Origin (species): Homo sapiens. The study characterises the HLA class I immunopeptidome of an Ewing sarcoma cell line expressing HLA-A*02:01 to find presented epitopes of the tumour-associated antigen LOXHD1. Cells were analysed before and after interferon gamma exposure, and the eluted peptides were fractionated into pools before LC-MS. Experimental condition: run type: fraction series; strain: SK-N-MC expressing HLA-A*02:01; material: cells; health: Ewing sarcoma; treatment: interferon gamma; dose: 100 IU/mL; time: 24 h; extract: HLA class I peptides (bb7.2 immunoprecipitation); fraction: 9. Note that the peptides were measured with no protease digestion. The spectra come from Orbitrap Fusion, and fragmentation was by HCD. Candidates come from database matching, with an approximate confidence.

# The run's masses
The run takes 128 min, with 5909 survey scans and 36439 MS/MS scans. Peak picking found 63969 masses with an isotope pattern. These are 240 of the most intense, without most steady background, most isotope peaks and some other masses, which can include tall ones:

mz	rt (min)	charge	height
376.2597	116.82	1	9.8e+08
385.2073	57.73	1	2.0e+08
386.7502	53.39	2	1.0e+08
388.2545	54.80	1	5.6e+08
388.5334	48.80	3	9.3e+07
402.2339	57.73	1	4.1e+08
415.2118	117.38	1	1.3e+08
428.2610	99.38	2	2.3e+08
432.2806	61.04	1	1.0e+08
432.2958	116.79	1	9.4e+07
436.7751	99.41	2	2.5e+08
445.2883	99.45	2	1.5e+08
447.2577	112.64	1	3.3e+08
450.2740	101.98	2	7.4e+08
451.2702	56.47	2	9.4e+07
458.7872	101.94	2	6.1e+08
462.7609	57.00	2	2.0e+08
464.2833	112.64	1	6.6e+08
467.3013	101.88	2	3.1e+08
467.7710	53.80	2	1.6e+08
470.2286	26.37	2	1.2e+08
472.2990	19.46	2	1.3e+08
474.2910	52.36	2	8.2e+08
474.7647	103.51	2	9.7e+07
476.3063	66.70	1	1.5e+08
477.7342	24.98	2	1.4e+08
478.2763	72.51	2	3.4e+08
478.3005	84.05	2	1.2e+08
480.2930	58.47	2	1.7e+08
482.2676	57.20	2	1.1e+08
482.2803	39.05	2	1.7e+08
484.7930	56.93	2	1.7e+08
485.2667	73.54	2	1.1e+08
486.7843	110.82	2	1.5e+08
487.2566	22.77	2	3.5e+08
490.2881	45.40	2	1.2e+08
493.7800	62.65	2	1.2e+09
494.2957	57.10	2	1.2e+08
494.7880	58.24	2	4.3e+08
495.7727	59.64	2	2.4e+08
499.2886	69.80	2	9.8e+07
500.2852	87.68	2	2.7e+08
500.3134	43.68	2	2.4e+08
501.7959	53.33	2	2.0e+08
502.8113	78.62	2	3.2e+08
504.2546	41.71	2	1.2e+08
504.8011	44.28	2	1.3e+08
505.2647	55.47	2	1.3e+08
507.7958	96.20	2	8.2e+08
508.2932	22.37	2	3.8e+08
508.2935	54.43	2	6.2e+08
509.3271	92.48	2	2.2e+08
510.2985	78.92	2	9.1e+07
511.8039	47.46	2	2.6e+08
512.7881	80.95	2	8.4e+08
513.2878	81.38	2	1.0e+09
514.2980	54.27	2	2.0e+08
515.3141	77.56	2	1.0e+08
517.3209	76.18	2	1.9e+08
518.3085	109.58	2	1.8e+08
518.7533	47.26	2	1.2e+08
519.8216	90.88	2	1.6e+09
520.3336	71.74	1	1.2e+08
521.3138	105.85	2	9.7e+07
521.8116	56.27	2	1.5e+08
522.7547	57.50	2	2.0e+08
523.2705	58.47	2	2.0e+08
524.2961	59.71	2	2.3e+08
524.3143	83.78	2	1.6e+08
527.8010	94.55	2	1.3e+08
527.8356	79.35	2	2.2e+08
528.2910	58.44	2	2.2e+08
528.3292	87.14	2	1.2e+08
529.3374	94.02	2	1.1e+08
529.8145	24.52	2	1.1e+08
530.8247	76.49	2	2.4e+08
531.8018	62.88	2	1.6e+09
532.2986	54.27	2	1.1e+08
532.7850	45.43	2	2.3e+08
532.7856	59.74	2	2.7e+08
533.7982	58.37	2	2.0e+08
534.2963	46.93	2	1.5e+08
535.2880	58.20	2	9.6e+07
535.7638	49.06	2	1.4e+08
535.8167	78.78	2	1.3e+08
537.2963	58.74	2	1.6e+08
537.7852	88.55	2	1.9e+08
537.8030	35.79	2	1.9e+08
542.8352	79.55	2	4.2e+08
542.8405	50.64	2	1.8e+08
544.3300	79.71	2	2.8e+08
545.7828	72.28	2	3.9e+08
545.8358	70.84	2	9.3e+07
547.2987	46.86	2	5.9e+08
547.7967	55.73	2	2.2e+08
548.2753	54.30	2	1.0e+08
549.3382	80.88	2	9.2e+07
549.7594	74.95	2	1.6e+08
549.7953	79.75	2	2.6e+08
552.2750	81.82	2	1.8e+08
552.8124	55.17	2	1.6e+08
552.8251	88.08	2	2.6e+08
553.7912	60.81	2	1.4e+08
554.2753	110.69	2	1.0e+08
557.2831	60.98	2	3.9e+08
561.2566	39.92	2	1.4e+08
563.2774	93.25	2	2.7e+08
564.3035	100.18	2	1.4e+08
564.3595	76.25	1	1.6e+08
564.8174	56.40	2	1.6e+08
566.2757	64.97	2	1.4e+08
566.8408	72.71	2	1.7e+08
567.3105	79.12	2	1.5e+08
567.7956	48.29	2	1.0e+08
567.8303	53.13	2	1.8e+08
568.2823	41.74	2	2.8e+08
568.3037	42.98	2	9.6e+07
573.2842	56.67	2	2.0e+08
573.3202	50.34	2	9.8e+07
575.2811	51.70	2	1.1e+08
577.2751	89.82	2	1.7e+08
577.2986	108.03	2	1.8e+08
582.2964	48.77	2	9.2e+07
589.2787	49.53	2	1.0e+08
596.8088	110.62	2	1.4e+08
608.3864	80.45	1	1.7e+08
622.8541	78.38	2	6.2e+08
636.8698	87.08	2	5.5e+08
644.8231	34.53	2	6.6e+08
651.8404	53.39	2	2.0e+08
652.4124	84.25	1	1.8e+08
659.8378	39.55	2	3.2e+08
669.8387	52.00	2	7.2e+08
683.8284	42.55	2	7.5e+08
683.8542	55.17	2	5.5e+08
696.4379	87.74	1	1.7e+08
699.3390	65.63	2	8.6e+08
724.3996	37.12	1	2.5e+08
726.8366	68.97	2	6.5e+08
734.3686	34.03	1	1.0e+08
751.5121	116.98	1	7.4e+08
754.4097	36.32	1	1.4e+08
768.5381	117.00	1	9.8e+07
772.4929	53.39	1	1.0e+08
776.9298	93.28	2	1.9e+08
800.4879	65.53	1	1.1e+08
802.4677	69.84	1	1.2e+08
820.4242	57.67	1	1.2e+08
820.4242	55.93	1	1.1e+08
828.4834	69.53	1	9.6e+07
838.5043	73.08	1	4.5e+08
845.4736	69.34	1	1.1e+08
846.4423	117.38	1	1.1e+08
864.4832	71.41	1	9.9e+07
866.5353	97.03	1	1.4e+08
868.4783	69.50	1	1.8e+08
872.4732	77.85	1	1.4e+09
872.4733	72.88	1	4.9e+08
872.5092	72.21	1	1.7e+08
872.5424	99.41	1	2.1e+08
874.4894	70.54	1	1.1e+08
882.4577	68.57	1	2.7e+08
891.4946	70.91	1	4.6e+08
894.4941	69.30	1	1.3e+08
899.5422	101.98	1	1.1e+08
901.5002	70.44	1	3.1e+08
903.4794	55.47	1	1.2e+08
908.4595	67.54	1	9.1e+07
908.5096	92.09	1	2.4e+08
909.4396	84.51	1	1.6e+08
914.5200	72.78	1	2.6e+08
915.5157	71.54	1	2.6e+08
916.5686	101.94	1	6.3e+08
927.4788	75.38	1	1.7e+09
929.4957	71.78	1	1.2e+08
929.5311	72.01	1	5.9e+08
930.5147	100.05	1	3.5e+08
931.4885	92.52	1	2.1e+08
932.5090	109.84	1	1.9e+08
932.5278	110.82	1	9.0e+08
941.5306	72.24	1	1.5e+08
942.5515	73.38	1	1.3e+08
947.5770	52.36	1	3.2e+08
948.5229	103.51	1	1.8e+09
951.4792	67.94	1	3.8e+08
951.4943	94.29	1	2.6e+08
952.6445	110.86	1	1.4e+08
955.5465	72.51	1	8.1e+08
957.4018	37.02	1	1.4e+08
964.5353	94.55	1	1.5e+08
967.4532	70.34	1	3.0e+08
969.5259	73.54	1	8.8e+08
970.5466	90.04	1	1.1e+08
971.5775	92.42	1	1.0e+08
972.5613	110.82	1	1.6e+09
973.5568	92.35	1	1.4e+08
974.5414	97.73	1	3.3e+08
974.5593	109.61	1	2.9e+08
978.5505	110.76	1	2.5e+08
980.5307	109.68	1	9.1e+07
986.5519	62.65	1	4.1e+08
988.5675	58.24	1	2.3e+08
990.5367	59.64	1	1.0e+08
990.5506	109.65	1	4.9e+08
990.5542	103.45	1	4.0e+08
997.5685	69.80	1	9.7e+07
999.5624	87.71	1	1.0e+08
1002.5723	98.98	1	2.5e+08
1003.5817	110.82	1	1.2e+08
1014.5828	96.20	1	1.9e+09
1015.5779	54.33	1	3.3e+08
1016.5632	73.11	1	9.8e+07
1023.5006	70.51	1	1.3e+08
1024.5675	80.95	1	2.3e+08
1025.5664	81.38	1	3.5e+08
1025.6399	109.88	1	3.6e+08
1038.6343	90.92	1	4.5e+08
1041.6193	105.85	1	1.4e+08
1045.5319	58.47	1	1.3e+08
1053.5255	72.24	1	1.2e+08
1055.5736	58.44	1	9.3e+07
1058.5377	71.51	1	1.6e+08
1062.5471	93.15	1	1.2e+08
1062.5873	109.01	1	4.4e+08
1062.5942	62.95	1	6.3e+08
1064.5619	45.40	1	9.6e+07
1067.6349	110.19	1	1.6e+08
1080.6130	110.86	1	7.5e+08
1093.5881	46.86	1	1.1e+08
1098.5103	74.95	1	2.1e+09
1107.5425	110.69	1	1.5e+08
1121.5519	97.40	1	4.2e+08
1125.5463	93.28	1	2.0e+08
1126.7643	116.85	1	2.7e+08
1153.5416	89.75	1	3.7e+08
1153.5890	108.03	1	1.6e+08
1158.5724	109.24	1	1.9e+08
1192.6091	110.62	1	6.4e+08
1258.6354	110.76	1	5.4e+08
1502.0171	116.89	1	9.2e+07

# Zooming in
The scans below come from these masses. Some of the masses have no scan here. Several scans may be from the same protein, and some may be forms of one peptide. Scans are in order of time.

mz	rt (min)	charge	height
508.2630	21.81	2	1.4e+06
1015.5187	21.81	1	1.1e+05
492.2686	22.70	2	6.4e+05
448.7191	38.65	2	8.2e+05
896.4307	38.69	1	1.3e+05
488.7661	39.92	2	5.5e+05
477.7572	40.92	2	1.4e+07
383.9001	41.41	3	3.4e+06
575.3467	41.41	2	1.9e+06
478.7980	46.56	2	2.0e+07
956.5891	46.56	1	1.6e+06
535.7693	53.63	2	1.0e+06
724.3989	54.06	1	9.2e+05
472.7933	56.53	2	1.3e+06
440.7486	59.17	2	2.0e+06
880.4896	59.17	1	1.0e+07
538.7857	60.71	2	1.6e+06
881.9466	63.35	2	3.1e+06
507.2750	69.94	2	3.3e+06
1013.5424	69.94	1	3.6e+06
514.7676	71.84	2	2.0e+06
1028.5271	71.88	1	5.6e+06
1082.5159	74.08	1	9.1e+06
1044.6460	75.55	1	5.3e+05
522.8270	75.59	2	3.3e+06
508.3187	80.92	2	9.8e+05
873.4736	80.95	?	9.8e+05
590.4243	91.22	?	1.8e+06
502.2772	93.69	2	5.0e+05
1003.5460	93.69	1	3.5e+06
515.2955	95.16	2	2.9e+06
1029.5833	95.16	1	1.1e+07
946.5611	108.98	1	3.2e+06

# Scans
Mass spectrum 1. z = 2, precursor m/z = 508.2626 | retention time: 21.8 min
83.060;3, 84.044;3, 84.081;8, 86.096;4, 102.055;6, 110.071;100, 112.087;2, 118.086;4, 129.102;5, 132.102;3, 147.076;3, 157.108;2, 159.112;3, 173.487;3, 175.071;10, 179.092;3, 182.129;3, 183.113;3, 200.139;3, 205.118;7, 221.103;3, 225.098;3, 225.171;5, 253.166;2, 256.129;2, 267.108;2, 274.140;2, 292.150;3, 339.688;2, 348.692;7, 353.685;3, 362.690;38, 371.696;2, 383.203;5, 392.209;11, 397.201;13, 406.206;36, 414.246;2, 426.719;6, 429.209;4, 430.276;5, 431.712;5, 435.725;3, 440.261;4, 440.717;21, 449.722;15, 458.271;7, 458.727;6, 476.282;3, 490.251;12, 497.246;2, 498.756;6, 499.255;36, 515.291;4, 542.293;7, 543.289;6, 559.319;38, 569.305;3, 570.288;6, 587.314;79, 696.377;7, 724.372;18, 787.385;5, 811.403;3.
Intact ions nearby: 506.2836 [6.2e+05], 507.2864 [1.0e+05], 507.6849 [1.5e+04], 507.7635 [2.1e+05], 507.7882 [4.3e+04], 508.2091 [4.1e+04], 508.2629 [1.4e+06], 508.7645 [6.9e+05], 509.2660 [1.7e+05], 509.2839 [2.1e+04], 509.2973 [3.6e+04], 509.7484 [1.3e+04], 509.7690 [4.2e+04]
Fragment ions: 110.071 imm. H; 587.314 b5; 362.690 b6++; 559.319 a5; 406.206 b7++; 499.255 precursor-H2O++; 440.717 b8-H2O++; 724.372 b6; 449.722 b8++; 397.201 b7-H2O++; 175.071 internal-SS; 205.118 y2; 458.271 b4; 696.377 a6; 102.055 imm. E; 570.288 b5-NH3; 430.276 a4; 86.096 imm. L/I; 118.086 y1; 440.261 b4-H2O; 429.209 y4; 147.076 internal-SS-CO; 84.044 imm. E-H2O; 811.403 b7; 569.305 b5-H2O; 225.098 internal-HS; 353.685 b6-H2O++; 292.150 y3; 112.087 imm. R-NH3; 267.108 internal-EH; 253.166 b2-NH3; 274.140 y3-H2O
Peptide matches:
1) RLSTEHSSV - 99%
From: Epidermal growth factor receptor kinase substrate 8 (EPS8, Q12929)

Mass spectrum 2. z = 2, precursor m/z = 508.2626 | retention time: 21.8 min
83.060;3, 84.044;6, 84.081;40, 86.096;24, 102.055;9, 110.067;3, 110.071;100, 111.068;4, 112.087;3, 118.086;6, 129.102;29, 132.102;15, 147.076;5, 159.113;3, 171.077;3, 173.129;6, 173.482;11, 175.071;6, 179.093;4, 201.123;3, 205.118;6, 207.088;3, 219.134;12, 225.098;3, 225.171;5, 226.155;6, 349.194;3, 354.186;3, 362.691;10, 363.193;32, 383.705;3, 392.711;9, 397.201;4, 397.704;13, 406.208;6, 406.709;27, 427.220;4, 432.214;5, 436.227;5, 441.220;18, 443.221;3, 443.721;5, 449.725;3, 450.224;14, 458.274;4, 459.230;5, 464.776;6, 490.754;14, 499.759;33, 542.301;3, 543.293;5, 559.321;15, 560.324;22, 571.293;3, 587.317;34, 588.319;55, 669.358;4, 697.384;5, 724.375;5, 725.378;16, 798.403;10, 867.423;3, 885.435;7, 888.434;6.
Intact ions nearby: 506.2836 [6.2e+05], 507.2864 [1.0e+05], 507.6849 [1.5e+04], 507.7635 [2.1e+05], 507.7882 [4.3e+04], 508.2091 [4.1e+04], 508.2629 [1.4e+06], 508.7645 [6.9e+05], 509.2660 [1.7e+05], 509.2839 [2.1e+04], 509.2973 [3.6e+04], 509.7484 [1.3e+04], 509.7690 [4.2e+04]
Same precursor as scan 1 and at about the same time. Recurring here: scan 1's b4, b5, b6, b6++, b7++, b8++, y1 and y2.
Fragment ions: 110.071 imm. H; 587.317 b5; 86.096 imm. L/I; 559.321 a5; 362.691 b6++; 102.055 imm. E; 205.118 y2; 84.044 imm. E-H2O; 118.086 y1; 406.208 b7++; 724.375 b6; 458.274 b4; 397.201 b7-H2O++; 112.087 imm. R-NH3; 449.725 b8++
Peptide matches:
1) RLSTEHSSV - 95%
From: Epidermal growth factor receptor kinase substrate 8 (EPS8, Q12929)

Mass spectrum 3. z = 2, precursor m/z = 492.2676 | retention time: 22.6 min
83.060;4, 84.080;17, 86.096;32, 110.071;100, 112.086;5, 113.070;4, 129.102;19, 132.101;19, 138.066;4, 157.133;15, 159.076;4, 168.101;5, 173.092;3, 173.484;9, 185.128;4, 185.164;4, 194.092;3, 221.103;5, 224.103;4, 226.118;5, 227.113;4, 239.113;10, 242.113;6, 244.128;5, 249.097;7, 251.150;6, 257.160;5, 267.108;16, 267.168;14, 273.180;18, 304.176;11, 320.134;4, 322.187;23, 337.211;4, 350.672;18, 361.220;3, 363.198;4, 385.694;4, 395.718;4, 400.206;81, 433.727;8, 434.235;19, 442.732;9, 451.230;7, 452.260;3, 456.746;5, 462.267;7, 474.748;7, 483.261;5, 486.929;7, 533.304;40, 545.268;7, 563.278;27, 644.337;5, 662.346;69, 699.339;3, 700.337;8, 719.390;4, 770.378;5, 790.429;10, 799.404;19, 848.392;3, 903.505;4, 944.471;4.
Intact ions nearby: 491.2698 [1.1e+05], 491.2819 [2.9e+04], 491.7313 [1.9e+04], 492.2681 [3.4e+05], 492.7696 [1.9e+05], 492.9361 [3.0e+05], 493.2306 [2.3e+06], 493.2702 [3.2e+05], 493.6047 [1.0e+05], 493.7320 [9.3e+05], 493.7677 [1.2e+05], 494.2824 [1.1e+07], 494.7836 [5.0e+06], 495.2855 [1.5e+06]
Fragment ions: 110.071 imm. H; 400.206 y7++; 662.346 y6; 533.304 y5; 86.096 imm. L/I; 322.187 b3; 799.404 y7; 267.108 internal-HE; 157.133 a2; 304.176 b3-H2O; 239.113 internal-HE-CO; 433.727 b8++; 451.230 b4; 462.267 y4; 249.097 internal-HE-H2O; 251.150 internal-LH; 644.337 y6-H2O; 226.118 b4++; 483.261 precursor-H2O++; 257.160 y2-NH3; 456.746 y8++; 112.086 imm. R-NH3; 185.128 b2; 173.092 internal-AT; 361.220 y3
Peptide matches:
1) ALHEATSRV - 99%
From: M-phase phosphoprotein 9 (MPHOSPH9, Q99550)

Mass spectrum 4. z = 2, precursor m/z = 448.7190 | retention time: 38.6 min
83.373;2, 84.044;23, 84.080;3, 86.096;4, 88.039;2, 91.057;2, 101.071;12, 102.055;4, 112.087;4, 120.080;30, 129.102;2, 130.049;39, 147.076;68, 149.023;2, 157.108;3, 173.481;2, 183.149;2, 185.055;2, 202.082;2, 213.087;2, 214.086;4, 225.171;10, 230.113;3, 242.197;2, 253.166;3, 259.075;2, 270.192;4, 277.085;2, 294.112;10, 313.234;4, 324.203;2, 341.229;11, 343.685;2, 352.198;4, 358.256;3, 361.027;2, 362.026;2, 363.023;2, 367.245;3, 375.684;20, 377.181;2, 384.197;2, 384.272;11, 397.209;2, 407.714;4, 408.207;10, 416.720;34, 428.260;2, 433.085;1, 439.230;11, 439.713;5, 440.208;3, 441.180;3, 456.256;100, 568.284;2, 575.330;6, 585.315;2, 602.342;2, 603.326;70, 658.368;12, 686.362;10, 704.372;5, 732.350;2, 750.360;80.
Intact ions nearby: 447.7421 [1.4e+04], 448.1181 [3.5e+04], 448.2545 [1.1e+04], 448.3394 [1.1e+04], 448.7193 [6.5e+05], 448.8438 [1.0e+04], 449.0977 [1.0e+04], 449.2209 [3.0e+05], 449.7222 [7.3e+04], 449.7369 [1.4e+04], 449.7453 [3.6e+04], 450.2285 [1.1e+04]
Fragment ions: 456.256 b4; 750.360 b6; 603.326 b5; 147.076 y1; 130.049 y1-NH3; 416.720 precursor-CH4SO++; 120.080 imm. F; 84.044 imm. Q-NH3; 375.684 b6++; 101.071 imm. Q; 439.230 b4-NH3; 341.229 b3; 686.362 b6-CH4SO; 294.112 y2; 575.330 a5; 439.713 precursor-H2O++; 270.192 b2; 86.096 imm. L/I; 112.087 imm. R-NH3; 313.234 a3; 230.113 y2-CH4SO; 441.180 y3; 253.166 b2-NH3; 440.208 precursor-NH3++; 732.350 b6-H2O; 242.197 a2; 324.203 b3-NH3; 88.039 imm. D; 277.085 y2-NH3; 585.315 b5-H2O; 377.181 y3-CH4SO; 428.260 a4
Peptide matches:
1) RLADFM(+15.99)Q - 85%

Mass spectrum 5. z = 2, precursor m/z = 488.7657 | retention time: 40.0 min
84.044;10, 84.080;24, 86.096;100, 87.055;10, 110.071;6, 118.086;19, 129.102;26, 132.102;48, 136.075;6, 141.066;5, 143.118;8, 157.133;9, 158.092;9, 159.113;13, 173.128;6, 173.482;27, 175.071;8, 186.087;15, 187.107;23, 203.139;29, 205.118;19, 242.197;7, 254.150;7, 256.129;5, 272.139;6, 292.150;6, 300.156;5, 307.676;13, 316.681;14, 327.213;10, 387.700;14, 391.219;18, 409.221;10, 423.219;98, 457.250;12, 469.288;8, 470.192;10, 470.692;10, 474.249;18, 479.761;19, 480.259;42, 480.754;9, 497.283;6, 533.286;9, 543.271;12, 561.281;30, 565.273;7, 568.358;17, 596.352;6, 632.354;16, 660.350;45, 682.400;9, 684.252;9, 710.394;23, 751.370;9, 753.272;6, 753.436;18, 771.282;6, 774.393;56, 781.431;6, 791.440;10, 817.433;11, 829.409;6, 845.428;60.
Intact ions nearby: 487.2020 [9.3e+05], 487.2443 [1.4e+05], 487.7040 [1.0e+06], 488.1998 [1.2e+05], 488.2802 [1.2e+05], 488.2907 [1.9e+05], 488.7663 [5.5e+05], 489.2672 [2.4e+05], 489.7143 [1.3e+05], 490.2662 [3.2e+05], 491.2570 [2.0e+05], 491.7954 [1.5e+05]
Fragment ions: 86.096 imm. L/I; 423.219 b8++; 845.428 b8; 774.393 b7; 132.102 y1; 660.350 b6; 561.281 b5; 203.139 y2; 187.107 internal-SV; 710.394 b7-CH4SO; 479.761 precursor-H2O++; 474.249 b4; 632.354 a6; 186.087 internal-NA; 387.700 b7++; 159.113 internal-SV-CO; 543.271 b5-H2O; 817.433 a8; 87.055 imm. N; 327.213 b3; 158.092 internal-NA-CO; 533.286 a5; 242.197 a2; 781.431 b8-CH4SO; 497.283 b5-CH4SO; 596.352 b6-CH4SO; 272.139 b5-H2O++; 300.156 y3-NH3
Peptide matches:
1) RIGM(+15.99)SVNAI - 99%
From: Transcription elongation factor A protein 1 (TCEA1, P23193)

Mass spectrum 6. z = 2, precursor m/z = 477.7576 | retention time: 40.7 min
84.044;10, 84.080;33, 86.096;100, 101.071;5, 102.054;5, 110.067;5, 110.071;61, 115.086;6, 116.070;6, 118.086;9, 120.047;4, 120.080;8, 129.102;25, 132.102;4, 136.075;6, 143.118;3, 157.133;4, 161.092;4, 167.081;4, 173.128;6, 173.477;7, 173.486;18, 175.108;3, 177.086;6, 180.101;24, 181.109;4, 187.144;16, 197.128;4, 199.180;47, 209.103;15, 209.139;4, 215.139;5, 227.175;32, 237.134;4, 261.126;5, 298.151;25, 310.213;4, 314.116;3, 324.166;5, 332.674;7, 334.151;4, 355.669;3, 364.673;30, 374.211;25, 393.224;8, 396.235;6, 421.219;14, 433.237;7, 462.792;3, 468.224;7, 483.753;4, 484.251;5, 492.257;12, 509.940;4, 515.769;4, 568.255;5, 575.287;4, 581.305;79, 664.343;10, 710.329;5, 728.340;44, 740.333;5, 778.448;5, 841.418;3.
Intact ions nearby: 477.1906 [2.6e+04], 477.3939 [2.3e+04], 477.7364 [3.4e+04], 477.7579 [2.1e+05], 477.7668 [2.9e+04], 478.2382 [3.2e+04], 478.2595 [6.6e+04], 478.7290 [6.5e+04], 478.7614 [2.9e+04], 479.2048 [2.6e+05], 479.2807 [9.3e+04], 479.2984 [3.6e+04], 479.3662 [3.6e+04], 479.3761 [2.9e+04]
Fragment ions: 86.096 imm. L/I; 581.305 y6; 110.071 imm. H; 199.180 a2; 728.340 y7; 227.175 b2; 364.673 y7++; 298.151 y3; 374.211 b3; 209.103 internal-HA; 421.219 y8++; 492.257 internal-PSVHA; 664.343 y7-CH4SO; 332.674 y7-CH4SO++; 433.237 b8++; 261.126 internal-LM(+15.99); 324.166 internal-SVH; 710.329 y7-H2O; 484.251 y5; 209.139 internal-VH-CO; 161.092 y2; 310.213 b3-CH4SO; 237.134 internal-VH; 181.109 internal-HA-CO; 355.669 y7-H2O++; 841.418 y8
Peptide matches:
1) LLM(+15.99)PSVHAA - 99%
From: Transcription cofactor vestigial-like protein 3 (VGLL3, A8MV65)

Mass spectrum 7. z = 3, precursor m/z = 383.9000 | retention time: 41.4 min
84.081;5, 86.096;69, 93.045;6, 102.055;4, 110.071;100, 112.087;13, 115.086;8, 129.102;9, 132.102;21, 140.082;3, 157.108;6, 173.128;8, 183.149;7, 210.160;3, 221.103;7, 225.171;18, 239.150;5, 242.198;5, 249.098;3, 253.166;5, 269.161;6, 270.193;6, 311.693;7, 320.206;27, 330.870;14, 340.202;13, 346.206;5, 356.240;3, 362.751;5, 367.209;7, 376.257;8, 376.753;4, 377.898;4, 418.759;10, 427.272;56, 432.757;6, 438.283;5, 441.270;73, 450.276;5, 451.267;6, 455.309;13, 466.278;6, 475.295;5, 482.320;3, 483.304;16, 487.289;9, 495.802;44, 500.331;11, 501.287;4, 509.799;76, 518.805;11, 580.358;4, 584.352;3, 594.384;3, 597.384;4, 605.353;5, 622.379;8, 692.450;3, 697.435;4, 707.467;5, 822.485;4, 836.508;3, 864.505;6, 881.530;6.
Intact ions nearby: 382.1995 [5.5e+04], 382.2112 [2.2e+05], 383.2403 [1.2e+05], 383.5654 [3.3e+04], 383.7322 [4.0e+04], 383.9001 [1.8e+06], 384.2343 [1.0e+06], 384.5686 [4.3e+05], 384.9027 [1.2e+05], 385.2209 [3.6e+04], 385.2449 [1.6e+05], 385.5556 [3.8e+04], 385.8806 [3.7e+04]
Fragment ions: 110.071 imm. H; 509.799 b8++; 441.270 b7++; 86.096 imm. L/I; 320.206 b5++; 132.102 y1; 483.304 b4; 112.087 imm. R-NH3; 455.309 a4; 622.379 b5-NH3; 311.693 b5-NH3++; 367.209 b3-NH3; 881.530 b7; 270.193 b2; 269.161 y2; 864.505 b7-NH3; 466.278 b4-NH3; 432.757 b7-NH3++; 253.166 b2-NH3; 242.198 a2; 501.287 b8-NH3++; 102.055 imm. E; 377.898 precursor-H2O+++; 376.753 b6++; 356.240 a3
Peptide matches:
1) RINVRIEHI - 99%
From: Large ribosomal subunit protein eL21 (RPL21, P46778)

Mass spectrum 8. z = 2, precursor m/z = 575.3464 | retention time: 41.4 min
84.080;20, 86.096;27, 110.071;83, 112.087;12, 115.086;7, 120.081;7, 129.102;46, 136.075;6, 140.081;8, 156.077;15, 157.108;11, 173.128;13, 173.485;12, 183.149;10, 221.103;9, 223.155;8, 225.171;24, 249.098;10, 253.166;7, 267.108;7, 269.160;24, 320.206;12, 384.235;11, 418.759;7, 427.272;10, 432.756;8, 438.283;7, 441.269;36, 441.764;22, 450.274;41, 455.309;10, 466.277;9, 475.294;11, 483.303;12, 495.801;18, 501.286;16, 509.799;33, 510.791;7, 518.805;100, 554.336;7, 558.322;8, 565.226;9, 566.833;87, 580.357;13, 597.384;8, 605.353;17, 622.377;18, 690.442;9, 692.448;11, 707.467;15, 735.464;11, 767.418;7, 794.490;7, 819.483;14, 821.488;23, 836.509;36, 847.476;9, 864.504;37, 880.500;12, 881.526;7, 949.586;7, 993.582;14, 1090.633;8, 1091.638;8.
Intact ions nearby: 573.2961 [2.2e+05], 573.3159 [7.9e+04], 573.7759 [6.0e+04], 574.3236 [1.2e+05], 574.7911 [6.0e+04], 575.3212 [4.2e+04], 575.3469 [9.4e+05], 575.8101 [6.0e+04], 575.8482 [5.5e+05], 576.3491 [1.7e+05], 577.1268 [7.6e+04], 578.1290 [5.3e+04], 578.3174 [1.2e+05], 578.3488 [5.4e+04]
The same neutral mass as scan 7, at another charge and at about the same time. Shared peaks include scan 7's b4, b5++, b7, b7++, b8++ and y2.
Fragment ions: 566.833 precursor-NH3++; 110.071 imm. H; 864.504 b7-NH3; 441.269 b7++; 509.799 b8++; 86.096 imm. L/I; 269.160 y2; 622.377 b5-NH3; 501.286 b8-NH3++; 993.582 y8; 320.206 b5++; 880.500 y7; 483.303 b4; 112.087 imm. R-NH3; 384.235 b3; 735.464 b6-NH3; 455.309 a4; 249.098 internal-EH-H2O; 466.277 b4-NH3; 432.756 b7-NH3++; 881.526 b7; 267.108 internal-EH; 253.166 b2-NH3
Peptide matches:
1) RINVRIEHI - 99%
From: Large ribosomal subunit protein eL21 (RPL21, P46778)

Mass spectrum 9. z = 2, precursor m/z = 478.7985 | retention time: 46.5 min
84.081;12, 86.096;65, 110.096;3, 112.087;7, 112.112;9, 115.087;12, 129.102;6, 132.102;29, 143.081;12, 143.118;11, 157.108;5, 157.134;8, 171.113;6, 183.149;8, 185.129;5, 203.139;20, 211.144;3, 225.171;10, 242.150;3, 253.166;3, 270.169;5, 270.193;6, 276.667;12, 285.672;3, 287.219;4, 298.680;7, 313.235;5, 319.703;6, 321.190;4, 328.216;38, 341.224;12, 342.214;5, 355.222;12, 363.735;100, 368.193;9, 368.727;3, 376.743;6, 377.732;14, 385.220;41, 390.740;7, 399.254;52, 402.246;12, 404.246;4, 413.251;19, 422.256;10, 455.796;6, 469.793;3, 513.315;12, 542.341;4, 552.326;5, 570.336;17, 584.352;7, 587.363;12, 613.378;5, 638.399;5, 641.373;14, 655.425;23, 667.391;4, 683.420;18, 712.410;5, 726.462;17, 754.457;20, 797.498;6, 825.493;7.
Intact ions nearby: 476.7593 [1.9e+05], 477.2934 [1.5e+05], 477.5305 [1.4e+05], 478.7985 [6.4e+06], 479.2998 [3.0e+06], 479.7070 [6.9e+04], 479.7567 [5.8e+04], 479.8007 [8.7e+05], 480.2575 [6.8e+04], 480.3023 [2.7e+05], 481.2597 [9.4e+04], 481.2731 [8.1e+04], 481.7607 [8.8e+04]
Fragment ions: 86.096 imm. L/I; 385.220 b3; 132.102 y1; 655.425 a6; 203.139 y2; 754.457 b7; 413.251 b8++; 683.420 b6; 570.336 b5; 726.462 a7; 377.732 b7++; 513.315 b4; 84.081 imm. K-NH3; 276.667 b5-H2O++; 368.193 b3-NH3; 825.493 b8; 112.087 imm. R-NH3; 270.193 b2; 797.498 a8; 185.129 y2-H2O; 552.326 b5-H2O; 342.214 b6++; 404.246 b8-H2O++; 542.341 a5; 368.727 b7-H2O++; 285.672 b5++; 469.793 precursor-H2O++; 253.166 b2-NH3; 242.150 internal-GLA
Peptide matches:
1) RLDKGLAAL - 99%
From: 4'-phosphopantetheine phosphatase (PANK4, Q9NVE7)

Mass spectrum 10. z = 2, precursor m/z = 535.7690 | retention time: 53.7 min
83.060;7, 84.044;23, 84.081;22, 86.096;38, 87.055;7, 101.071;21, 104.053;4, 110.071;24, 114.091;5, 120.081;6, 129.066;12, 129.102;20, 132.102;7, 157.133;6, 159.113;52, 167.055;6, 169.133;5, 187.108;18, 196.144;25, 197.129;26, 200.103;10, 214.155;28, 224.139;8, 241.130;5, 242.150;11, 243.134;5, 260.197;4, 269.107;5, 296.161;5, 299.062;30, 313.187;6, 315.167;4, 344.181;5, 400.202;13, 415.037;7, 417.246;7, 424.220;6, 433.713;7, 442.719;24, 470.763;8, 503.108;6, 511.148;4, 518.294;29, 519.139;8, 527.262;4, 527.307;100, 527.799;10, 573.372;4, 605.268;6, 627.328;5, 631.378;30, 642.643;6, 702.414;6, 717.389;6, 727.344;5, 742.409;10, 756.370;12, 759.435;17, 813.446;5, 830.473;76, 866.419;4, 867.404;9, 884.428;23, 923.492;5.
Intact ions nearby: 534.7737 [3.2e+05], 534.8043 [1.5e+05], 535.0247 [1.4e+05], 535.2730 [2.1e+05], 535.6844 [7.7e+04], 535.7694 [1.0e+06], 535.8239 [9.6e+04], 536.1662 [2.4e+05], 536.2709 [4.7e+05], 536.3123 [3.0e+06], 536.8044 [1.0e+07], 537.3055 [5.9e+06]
Fragment ions: 159.113 a2; 86.096 imm. L/I; 442.719 y7++; 110.071 imm. H; 884.428 y7; 84.044 imm. E-H2O; 101.071 imm. Q; 187.108 b2; 400.202 y3; 756.370 y6; 867.404 y7-NH3; 433.713 y7-H2O++; 132.102 y1; 87.055 imm. N; 627.328 y5; 114.091 y1-H2O; 315.167 b3; 866.419 y7-H2O; 104.053 imm. M
Peptide matches:
1) SVQENIHML - 99%
From: RB1-inducible coiled-coil protein 1 (RB1CC1, Q8TDY2)

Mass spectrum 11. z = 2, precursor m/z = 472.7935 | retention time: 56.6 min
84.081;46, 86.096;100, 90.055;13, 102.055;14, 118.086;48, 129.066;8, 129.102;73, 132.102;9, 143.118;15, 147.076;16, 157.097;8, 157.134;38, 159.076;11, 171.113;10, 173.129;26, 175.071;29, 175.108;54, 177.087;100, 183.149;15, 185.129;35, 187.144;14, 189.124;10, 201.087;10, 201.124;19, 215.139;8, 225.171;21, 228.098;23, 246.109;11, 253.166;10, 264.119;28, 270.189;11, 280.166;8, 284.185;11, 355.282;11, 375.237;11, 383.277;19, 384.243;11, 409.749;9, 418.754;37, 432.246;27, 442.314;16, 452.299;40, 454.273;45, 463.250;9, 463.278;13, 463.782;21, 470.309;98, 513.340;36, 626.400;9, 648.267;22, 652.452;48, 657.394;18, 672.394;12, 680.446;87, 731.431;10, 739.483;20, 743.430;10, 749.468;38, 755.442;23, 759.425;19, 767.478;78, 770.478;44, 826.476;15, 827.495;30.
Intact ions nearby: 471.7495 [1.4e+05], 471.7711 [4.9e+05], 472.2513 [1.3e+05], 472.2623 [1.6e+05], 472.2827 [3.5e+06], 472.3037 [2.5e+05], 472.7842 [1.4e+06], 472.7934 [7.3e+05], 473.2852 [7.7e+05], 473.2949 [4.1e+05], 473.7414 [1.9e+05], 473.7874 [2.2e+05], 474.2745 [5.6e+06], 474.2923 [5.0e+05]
Fragment ions: 86.096 imm. L/I; 175.108 y2; 118.086 y1; 84.081 imm. K-NH3; 770.478 b8; 513.340 b5; 827.495 b9; 432.246 y5; 657.394 b7; 157.097 y2-H2O
Peptide matches:
1) KTLAVSGLGV - 90%
From: DNA topoisomerase 2-alpha (TOP2A, P11388)
Probably co-isolated: RLLSGVEAV/2 at m/z 472.28, with 189.124 y2; 383.277 b3; 470.309 b4; 626.400 b6; 755.442 b7; 826.476 b8

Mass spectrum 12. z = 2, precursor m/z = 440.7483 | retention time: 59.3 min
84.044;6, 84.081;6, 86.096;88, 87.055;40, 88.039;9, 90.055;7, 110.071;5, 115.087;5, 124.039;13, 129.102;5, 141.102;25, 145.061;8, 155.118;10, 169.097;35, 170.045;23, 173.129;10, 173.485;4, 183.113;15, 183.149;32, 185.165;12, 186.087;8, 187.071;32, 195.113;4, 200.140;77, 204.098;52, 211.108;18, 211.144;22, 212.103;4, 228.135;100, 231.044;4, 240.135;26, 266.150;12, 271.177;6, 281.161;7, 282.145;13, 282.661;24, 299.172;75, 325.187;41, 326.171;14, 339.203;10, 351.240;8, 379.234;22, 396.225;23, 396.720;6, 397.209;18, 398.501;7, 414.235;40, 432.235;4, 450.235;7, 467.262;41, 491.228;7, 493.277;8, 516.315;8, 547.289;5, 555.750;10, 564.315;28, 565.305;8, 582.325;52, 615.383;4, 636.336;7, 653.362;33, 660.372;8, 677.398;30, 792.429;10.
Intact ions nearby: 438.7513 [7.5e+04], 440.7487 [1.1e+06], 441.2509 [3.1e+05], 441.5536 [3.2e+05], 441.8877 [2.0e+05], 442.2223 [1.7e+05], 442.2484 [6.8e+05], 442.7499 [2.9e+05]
Fragment ions: 228.135 b2; 86.096 imm. L/I; 200.140 a2; 299.172 b3; 204.098 y2; 582.325 y6; 467.262 b5; 325.187 internal-PLN; 414.235 y4; 87.055 a1; 169.097 internal-AP; 653.362 y7; 187.071 y2-NH3; 183.149 internal-PL-CO; 677.398 b7; 564.315 b6; 240.135 internal-APA; 141.102 internal-AP-CO; 396.225 b4; 211.144 internal-PL; 379.234 internal-PAPL; 397.209 y4-NH3; 211.108 b2-NH3; 282.145 b3-NH3; 266.150 internal-PAP; 660.372 b7-NH3; 493.277 internal-PAPLN; 186.087 y2-H2O; 450.235 b5-NH3; 90.055 y1; 636.336 y7-NH3; 281.161 b3-H2O; 271.177 a3; 547.289 b6-NH3; 432.235 precursor-NH3++
Peptide matches:
1) NLAPAPLNA - 99%
From: Tissue factor pathway inhibitor (TFPI, P10646)

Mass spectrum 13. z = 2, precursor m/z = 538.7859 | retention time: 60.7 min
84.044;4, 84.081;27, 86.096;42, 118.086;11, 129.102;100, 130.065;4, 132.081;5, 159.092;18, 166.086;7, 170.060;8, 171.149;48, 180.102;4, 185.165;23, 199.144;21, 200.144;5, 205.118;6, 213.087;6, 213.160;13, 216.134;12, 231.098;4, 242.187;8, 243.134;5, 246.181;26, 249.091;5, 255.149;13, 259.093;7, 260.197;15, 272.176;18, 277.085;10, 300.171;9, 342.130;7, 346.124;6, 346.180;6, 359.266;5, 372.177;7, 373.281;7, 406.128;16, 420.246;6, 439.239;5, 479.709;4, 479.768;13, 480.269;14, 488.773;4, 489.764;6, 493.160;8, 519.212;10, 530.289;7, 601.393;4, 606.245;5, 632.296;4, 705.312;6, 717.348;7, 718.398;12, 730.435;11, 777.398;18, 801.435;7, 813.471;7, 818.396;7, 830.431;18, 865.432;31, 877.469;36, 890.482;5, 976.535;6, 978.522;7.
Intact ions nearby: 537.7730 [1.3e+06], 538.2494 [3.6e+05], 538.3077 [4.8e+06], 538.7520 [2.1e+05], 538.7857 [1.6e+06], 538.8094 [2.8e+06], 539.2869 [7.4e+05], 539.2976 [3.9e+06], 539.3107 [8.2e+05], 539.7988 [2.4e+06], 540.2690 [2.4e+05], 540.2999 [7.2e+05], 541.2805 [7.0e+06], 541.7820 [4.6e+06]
Fragment ions: 86.096 imm. L/I; 84.081 imm. K-NH3; 272.176 a2; 159.092 imm. W; 777.398 y7; 118.086 y1; 300.171 b2; 420.246 y4; 205.118 y2; 890.482 y8; 84.044 imm. E-H2O
Peptide matches:
1) WLEEVSKSV - 99%
From: Protein numb homolog (NUMB, P49757)
Probably co-isolated: VVM(+15.99)EELLKV/2 at m/z 538.31, with 199.144 b2; 246.181 y2; 346.180 b3; 359.266 y3; 601.393 y5; 717.348 b6; 730.435 y6; 830.431 b7; 877.469 y7; 976.535 y8

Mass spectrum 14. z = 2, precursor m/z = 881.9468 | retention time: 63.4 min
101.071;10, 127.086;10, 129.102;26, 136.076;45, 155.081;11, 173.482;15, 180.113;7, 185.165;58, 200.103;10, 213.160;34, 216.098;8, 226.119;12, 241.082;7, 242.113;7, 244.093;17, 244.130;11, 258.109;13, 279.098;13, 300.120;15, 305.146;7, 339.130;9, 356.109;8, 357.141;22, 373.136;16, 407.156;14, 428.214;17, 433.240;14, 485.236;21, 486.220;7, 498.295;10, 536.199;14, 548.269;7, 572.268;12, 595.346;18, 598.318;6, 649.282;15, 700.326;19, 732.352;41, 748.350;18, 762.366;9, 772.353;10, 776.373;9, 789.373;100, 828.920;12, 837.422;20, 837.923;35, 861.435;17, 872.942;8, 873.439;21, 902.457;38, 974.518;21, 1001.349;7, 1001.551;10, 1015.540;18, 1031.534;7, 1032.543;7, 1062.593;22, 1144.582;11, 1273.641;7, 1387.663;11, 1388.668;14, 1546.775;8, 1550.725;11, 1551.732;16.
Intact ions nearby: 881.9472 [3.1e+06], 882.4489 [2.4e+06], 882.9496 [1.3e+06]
Fragment ions: 789.373 y8; 185.165 a2; 136.076 imm. Y; 732.352 y7; 902.457 y9; 837.923 b15++ isotope; 213.160 b2; 357.141 internal-GPSD; 873.439 precursor-NH3++; 974.518 b8; 837.422 b15++; 1015.540 y10; 748.350 b6; 861.435 b7; 428.214 internal-PSDK; 244.093 internal-DQ; 373.136 internal-DQE; 1551.732 y14 isotope; 300.120 internal-PSD; 433.240 y4; 536.199 internal-YDQE; 407.156 internal-YDQ; 1388.668 y13 isotope; 279.098 internal-YD; 258.109 internal-QE; 1387.663 y13; 155.081 internal-GP; 1144.582 y11; 1550.725 y14; 244.130 internal-DK; 772.353 y8-NH3; 127.086 internal-GP-CO; 200.103 y2-H2O; 101.071 imm. Q; 872.942 precursor-H2O++; 216.098 internal-SQ; 486.220 internal-DQEL; 548.269 y5; 1032.543 b9 isotope; 242.113 internal-GPS; 1031.534 b9; 305.146 y3
Peptide matches:
1) LVYDQELLGPSDKSQA - 99%
From: MICOS complex subunit MIC13 (MICOS13, Q5XKP0)

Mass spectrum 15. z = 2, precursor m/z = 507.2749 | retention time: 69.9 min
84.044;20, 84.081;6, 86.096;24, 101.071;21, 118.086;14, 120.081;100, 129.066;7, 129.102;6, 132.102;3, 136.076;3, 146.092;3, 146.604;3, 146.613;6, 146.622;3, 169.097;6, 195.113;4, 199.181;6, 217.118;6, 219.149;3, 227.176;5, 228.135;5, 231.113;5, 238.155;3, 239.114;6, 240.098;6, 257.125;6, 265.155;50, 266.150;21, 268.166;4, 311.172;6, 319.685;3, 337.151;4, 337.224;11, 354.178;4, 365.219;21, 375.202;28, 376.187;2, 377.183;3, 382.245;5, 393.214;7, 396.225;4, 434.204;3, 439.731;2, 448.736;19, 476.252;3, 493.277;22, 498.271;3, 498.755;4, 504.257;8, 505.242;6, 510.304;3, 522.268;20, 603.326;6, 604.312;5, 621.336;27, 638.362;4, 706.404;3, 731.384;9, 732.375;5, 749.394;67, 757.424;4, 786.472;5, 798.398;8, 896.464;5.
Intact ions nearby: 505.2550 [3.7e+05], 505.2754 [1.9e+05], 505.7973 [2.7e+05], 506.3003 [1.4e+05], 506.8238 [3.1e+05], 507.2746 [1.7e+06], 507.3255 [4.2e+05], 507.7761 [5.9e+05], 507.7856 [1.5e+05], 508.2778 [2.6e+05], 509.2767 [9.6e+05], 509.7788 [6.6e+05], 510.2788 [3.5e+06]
Fragment ions: 120.081 imm. F; 749.394 b7; 265.155 y2; 375.202 y3-H2O; 621.336 b6; 493.277 internal-PPAVQ; 101.071 a1; 266.150 internal-PPA; 365.219 internal-PPAV; 522.268 b5; 84.044 imm. Q-NH3; 118.086 y1; 731.384 b7-H2O; 504.257 b5-H2O; 393.214 y3; 169.097 internal-PA; 240.098 b2-NH3; 257.125 b2; 505.242 b5-NH3; 603.326 b6-H2O; 239.114 b2-H2O; 732.375 b7-NH3; 228.135 internal-VQ; 604.312 b6-NH3; 896.464 b8; 757.424 y7; 337.151 b3-NH3; 195.113 internal-PP; 268.166 internal-PAV; 396.225 internal-PAVQ; 354.178 b3; 434.204 b4-NH3; 498.271 precursor-H2O++; 376.187 y3-NH3
Peptide matches:
1) QQPPAVQFV - 99%
From: Lysine-specific histone demethylase 1A (KDM1A, O60341)

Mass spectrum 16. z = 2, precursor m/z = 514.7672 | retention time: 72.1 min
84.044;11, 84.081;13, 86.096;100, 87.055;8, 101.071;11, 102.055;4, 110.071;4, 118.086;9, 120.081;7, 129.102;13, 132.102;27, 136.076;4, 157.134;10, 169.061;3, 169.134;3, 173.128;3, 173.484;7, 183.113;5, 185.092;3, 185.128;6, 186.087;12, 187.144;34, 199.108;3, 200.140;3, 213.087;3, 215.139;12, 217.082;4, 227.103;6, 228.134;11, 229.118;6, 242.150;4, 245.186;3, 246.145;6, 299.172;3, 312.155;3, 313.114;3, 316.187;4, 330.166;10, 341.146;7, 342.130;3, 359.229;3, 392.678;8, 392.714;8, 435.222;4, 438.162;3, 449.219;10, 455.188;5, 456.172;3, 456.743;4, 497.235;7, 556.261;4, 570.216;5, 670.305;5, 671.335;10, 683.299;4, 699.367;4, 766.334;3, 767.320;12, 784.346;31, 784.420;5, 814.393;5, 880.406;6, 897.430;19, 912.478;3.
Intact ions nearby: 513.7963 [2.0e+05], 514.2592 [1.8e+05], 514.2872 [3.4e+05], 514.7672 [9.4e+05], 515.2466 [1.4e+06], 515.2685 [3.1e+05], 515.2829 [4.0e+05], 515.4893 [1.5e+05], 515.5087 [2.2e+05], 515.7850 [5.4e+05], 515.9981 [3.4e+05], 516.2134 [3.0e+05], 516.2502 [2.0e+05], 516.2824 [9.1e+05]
Fragment ions: 86.096 imm. L/I; 187.144 a2; 784.346 b7; 132.102 y1; 897.430 b8; 767.320 b7-NH3; 215.139 b2; 84.044 imm. E-H2O; 228.134 internal-NL; 330.166 b3; 87.055 imm. N; 341.146 internal-PEN; 229.118 internal-ID; 880.406 b8-NH3; 227.103 internal-PE; 814.393 y7; 455.188 internal-PENN; 670.305 b6; 102.055 imm. E; 699.367 y6; 556.261 b5; 199.108 internal-PE-CO; 456.172 internal-DPEN; 245.186 y2; 342.130 internal-DPE; 185.092 internal-DP-CO; 200.140 internal-NL-CO; 766.334 b7-H2O; 213.087 internal-DP; 312.155 b3-H2O; 359.229 y3
Peptide matches:
1) TIDPENNLI - 99%
From: DNA topoisomerase 2-alpha (TOP2A, P11388)

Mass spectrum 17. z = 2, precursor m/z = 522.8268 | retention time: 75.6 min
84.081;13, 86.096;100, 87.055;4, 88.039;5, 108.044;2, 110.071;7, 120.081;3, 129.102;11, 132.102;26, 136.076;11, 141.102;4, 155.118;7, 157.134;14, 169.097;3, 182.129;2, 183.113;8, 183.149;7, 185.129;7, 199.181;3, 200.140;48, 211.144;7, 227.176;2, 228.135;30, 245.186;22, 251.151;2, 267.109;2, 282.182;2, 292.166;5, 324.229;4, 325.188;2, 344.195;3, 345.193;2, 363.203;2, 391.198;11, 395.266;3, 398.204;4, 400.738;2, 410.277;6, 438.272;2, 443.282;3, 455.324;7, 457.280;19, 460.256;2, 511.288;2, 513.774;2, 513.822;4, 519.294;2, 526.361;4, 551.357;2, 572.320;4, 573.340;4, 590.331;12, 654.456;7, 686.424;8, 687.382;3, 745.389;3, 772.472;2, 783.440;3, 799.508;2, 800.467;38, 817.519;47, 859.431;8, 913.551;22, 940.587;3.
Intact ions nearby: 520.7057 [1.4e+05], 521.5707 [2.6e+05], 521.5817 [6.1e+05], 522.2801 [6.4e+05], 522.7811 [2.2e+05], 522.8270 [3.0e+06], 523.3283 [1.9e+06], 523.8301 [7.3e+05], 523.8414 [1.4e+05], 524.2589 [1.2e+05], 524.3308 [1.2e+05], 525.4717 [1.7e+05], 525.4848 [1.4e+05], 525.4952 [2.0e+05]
Fragment ions: 86.096 imm. L/I; 200.140 a2; 817.519 y7; 800.467 b7; 228.135 b2; 132.102 y1; 245.186 y2; 913.551 b8; 457.280 b8++; 84.081 imm. K-NH3; 590.331 b5; 391.198 b3; 136.076 imm. Y; 654.456 y6; 455.324 y4; 211.144 internal-PI; 183.149 internal-PI-CO; 410.277 internal-KAPI; 292.166 internal-YK; 87.055 a1; 324.229 internal-PIL; 572.320 b5-H2O; 513.822 precursor-H2O++; 526.361 y5; 141.102 internal-AP-CO; 344.195 b6++; 169.097 internal-AP; 783.440 b7-NH3; 687.382 b6; 395.266 internal-APIL; 282.182 internal-API; 363.203 a3; 772.472 a7; 400.738 b7++; 519.294 b4; 227.176 y2-H2O; 460.256 internal-YKAP
Peptide matches:
1) NLYKAPILL - 99%
From: Lysine-specific histone demethylase 1A (KDM1A, O60341)

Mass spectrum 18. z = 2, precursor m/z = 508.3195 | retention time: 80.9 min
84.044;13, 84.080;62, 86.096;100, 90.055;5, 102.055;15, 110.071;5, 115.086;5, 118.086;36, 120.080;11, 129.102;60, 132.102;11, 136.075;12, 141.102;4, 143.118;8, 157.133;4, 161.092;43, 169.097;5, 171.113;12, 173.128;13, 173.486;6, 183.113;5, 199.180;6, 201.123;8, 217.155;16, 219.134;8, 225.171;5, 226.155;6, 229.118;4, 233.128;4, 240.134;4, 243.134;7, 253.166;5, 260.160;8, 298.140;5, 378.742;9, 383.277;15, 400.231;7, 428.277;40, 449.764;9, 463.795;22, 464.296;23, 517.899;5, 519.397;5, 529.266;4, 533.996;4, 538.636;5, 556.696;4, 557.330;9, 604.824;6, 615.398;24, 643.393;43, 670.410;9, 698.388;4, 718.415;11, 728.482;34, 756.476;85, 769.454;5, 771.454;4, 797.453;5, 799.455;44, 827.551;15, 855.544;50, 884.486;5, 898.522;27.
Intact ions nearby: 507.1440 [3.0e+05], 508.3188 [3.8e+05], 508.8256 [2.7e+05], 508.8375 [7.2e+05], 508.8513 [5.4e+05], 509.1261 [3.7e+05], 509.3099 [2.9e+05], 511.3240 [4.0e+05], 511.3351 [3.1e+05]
Fragment ions: 86.096 imm. L/I; 756.476 b6; 855.544 b7; 643.393 b5; 161.092 y2; 428.277 b7++; 728.482 a6; 615.398 a5; 464.296 b8++ isotope; 463.795 b8++; 383.277 b3; 827.551 a7; 171.113 internal-VA; 136.075 imm. Y; 378.742 b6++; 143.118 internal-VA-CO; 260.160 y3; 90.055 y1; 253.166 b2-NH3
Peptide matches:
1) RLLPYLVAA - 99%
From: 18S rRNA aminocarboxypropyltransferase (TSR3, Q9UJK0)
Probably co-isolated: KIDSILEVV/2 at m/z 508.31, with 118.086 y1; 217.155 y2; 557.330 b5; 670.410 b6; 799.455 b7; 898.522 b8

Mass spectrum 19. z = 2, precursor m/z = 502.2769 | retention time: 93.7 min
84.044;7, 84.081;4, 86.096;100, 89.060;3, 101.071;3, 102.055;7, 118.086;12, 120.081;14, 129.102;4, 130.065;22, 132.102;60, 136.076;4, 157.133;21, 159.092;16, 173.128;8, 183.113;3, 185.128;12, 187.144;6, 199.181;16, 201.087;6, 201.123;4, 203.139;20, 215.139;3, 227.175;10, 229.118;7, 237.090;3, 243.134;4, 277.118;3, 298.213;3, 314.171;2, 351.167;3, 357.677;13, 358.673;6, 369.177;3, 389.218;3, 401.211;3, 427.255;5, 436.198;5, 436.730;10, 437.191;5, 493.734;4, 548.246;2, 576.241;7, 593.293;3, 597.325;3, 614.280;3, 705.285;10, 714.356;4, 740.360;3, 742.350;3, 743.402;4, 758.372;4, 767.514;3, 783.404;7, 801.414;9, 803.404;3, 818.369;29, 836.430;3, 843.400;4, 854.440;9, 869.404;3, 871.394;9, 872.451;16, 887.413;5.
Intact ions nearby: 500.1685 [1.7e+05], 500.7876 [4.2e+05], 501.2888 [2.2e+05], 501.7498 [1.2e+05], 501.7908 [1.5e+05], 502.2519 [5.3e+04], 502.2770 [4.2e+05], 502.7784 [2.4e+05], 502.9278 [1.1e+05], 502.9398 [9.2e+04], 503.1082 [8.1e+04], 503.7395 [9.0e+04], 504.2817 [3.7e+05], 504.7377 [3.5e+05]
Fragment ions: 86.096 imm. L/I; 132.102 y1; 203.139 y2; 872.451 b8; 159.092 imm. W; 199.181 a2; 185.128 y2-H2O; 227.175 b2; 801.414 b7; 854.440 b8-H2O; 84.044 imm. E-H2O; 783.404 b7-H2O; 102.055 imm. E; 201.087 internal-AE; 427.255 b4; 389.218 y3; 298.213 b3; 597.325 b6-H2O; 314.171 internal-LAE
Peptide matches:
1) LLAESTWAL - 99%
From: AT-rich interactive domain-containing protein 1A (ARID1A, O14497) (or a close relative)

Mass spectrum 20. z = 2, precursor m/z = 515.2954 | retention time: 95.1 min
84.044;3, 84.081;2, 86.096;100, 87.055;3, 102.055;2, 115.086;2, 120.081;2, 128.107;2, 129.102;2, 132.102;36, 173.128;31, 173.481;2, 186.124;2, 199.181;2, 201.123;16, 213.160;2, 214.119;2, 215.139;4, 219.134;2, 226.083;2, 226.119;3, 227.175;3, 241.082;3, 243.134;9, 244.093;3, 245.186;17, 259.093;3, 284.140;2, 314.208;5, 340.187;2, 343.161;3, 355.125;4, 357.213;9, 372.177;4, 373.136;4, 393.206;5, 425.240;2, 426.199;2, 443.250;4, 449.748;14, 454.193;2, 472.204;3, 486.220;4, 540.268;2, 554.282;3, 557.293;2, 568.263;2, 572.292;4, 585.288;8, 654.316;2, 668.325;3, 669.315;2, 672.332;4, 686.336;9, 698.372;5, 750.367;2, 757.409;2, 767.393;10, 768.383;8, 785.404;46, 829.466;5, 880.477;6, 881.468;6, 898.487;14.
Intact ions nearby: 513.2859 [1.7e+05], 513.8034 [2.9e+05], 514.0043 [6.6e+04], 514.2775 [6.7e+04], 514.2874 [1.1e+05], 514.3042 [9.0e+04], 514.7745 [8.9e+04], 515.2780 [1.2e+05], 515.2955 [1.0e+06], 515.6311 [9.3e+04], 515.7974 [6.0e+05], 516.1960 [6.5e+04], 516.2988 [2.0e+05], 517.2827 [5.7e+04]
Fragment ions: 86.096 imm. L/I; 785.404 b7; 132.102 y1; 173.128 a2; 245.186 y2; 201.123 b2; 898.487 b8; 767.393 b7-H2O; 686.336 b6; 243.134 internal-LE; 768.383 b7-NH3; 880.477 b8-H2O; 881.468 b8-NH3; 829.466 y7; 698.372 y6-H2O; 314.208 b3; 355.125 internal-EEN-H2O; 373.136 internal-EEN; 372.177 internal-LEE; 572.292 b5; 486.220 internal-LEEN; 443.250 b4; 215.139 internal-LE-CO; 87.055 imm. N; 472.204 internal-EENV; 668.325 b6-H2O; 241.082 internal-EE-H2O; 244.093 internal-EN; 343.161 internal-ENV; 259.093 internal-EE; 554.282 b5-H2O; 84.044 imm. E-H2O; 227.175 y2-H2O; 214.119 internal-NV; 425.240 b4-H2O; 669.315 b6-NH3; 102.055 imm. E; 757.409 a7; 226.083 internal-EN-H2O; 186.124 internal-NV-CO; 213.160 internal-VL
Peptide matches:
1) SILEENVLL - 99%
From: Translation initiation factor eIF2B subunit epsilon (EIF2B5, Q13144)

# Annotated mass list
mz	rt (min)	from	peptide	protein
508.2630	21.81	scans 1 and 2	RLSTEHSSV	EPS8
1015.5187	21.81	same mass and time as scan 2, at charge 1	RLSTEHSSV	EPS8
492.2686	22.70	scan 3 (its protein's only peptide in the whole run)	ALHEATSRV	MPHOSPH9 (rests on one peptide)
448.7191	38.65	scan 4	RLADFM(+15.99)Q	-
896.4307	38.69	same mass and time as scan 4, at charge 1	RLADFM(+15.99)Q	-
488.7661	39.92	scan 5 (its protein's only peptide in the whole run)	RIGM(+15.99)SVNAI	TCEA1 (rests on one peptide)
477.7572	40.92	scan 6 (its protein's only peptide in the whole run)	LLM(+15.99)PSVHAA	VGLL3 (rests on one peptide)
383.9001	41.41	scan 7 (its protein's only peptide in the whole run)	RINVRIEHI	RPL21 (rests on one peptide)
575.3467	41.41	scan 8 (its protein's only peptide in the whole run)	RINVRIEHI	RPL21 (rests on one peptide)
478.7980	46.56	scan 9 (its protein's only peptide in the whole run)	RLDKGLAAL	PANK4 (rests on one peptide)
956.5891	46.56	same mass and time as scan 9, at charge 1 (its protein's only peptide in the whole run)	RLDKGLAAL	PANK4 (rests on one peptide)
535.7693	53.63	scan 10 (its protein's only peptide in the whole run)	SVQENIHML	RB1CC1 (rests on one peptide)
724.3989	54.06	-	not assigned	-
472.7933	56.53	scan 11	KTLAVSGLGV	TOP2A
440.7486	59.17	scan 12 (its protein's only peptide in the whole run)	NLAPAPLNA	TFPI (rests on one peptide)
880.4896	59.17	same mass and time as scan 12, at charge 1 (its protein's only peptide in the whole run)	NLAPAPLNA	TFPI (rests on one peptide)
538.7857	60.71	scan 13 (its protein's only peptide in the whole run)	WLEEVSKSV	NUMB (rests on one peptide)
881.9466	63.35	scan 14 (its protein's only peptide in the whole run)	LVYDQELLGPSDKSQA	MICOS13 (rests on one peptide)
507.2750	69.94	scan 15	QQPPAVQFV	KDM1A
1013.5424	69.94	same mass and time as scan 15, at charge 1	QQPPAVQFV	KDM1A
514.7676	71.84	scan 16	TIDPENNLI	TOP2A
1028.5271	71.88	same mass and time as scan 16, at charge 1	TIDPENNLI	TOP2A
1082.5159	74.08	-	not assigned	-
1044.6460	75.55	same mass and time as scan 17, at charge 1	NLYKAPILL	KDM1A
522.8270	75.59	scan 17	NLYKAPILL	KDM1A
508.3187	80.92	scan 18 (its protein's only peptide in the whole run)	RLLPYLVAA	TSR3 (rests on one peptide)
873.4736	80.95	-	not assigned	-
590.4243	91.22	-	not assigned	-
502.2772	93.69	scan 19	LLAESTWAL	ARID1A (or a close relative)
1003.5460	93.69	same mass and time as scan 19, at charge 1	LLAESTWAL	ARID1A (or a close relative)
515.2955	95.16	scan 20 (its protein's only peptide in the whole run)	SILEENVLL	EIF2B5 (rests on one peptide)
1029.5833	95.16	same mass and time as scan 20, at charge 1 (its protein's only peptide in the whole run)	SILEENVLL	EIF2B5 (rests on one peptide)
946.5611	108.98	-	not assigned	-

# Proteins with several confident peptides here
- Scans 11 and 16: 2 peptides of DNA topoisomerase 2-alpha (TOP2A, P11388). These scans cover residues 108-116 and 466-475 of its 1531 residues.
- Scans 15 and 17: 2 peptides of Lysine-specific histone demethylase 1A (KDM1A, O60341). These scans cover residues 632-640 and 696-704 of its 852 residues.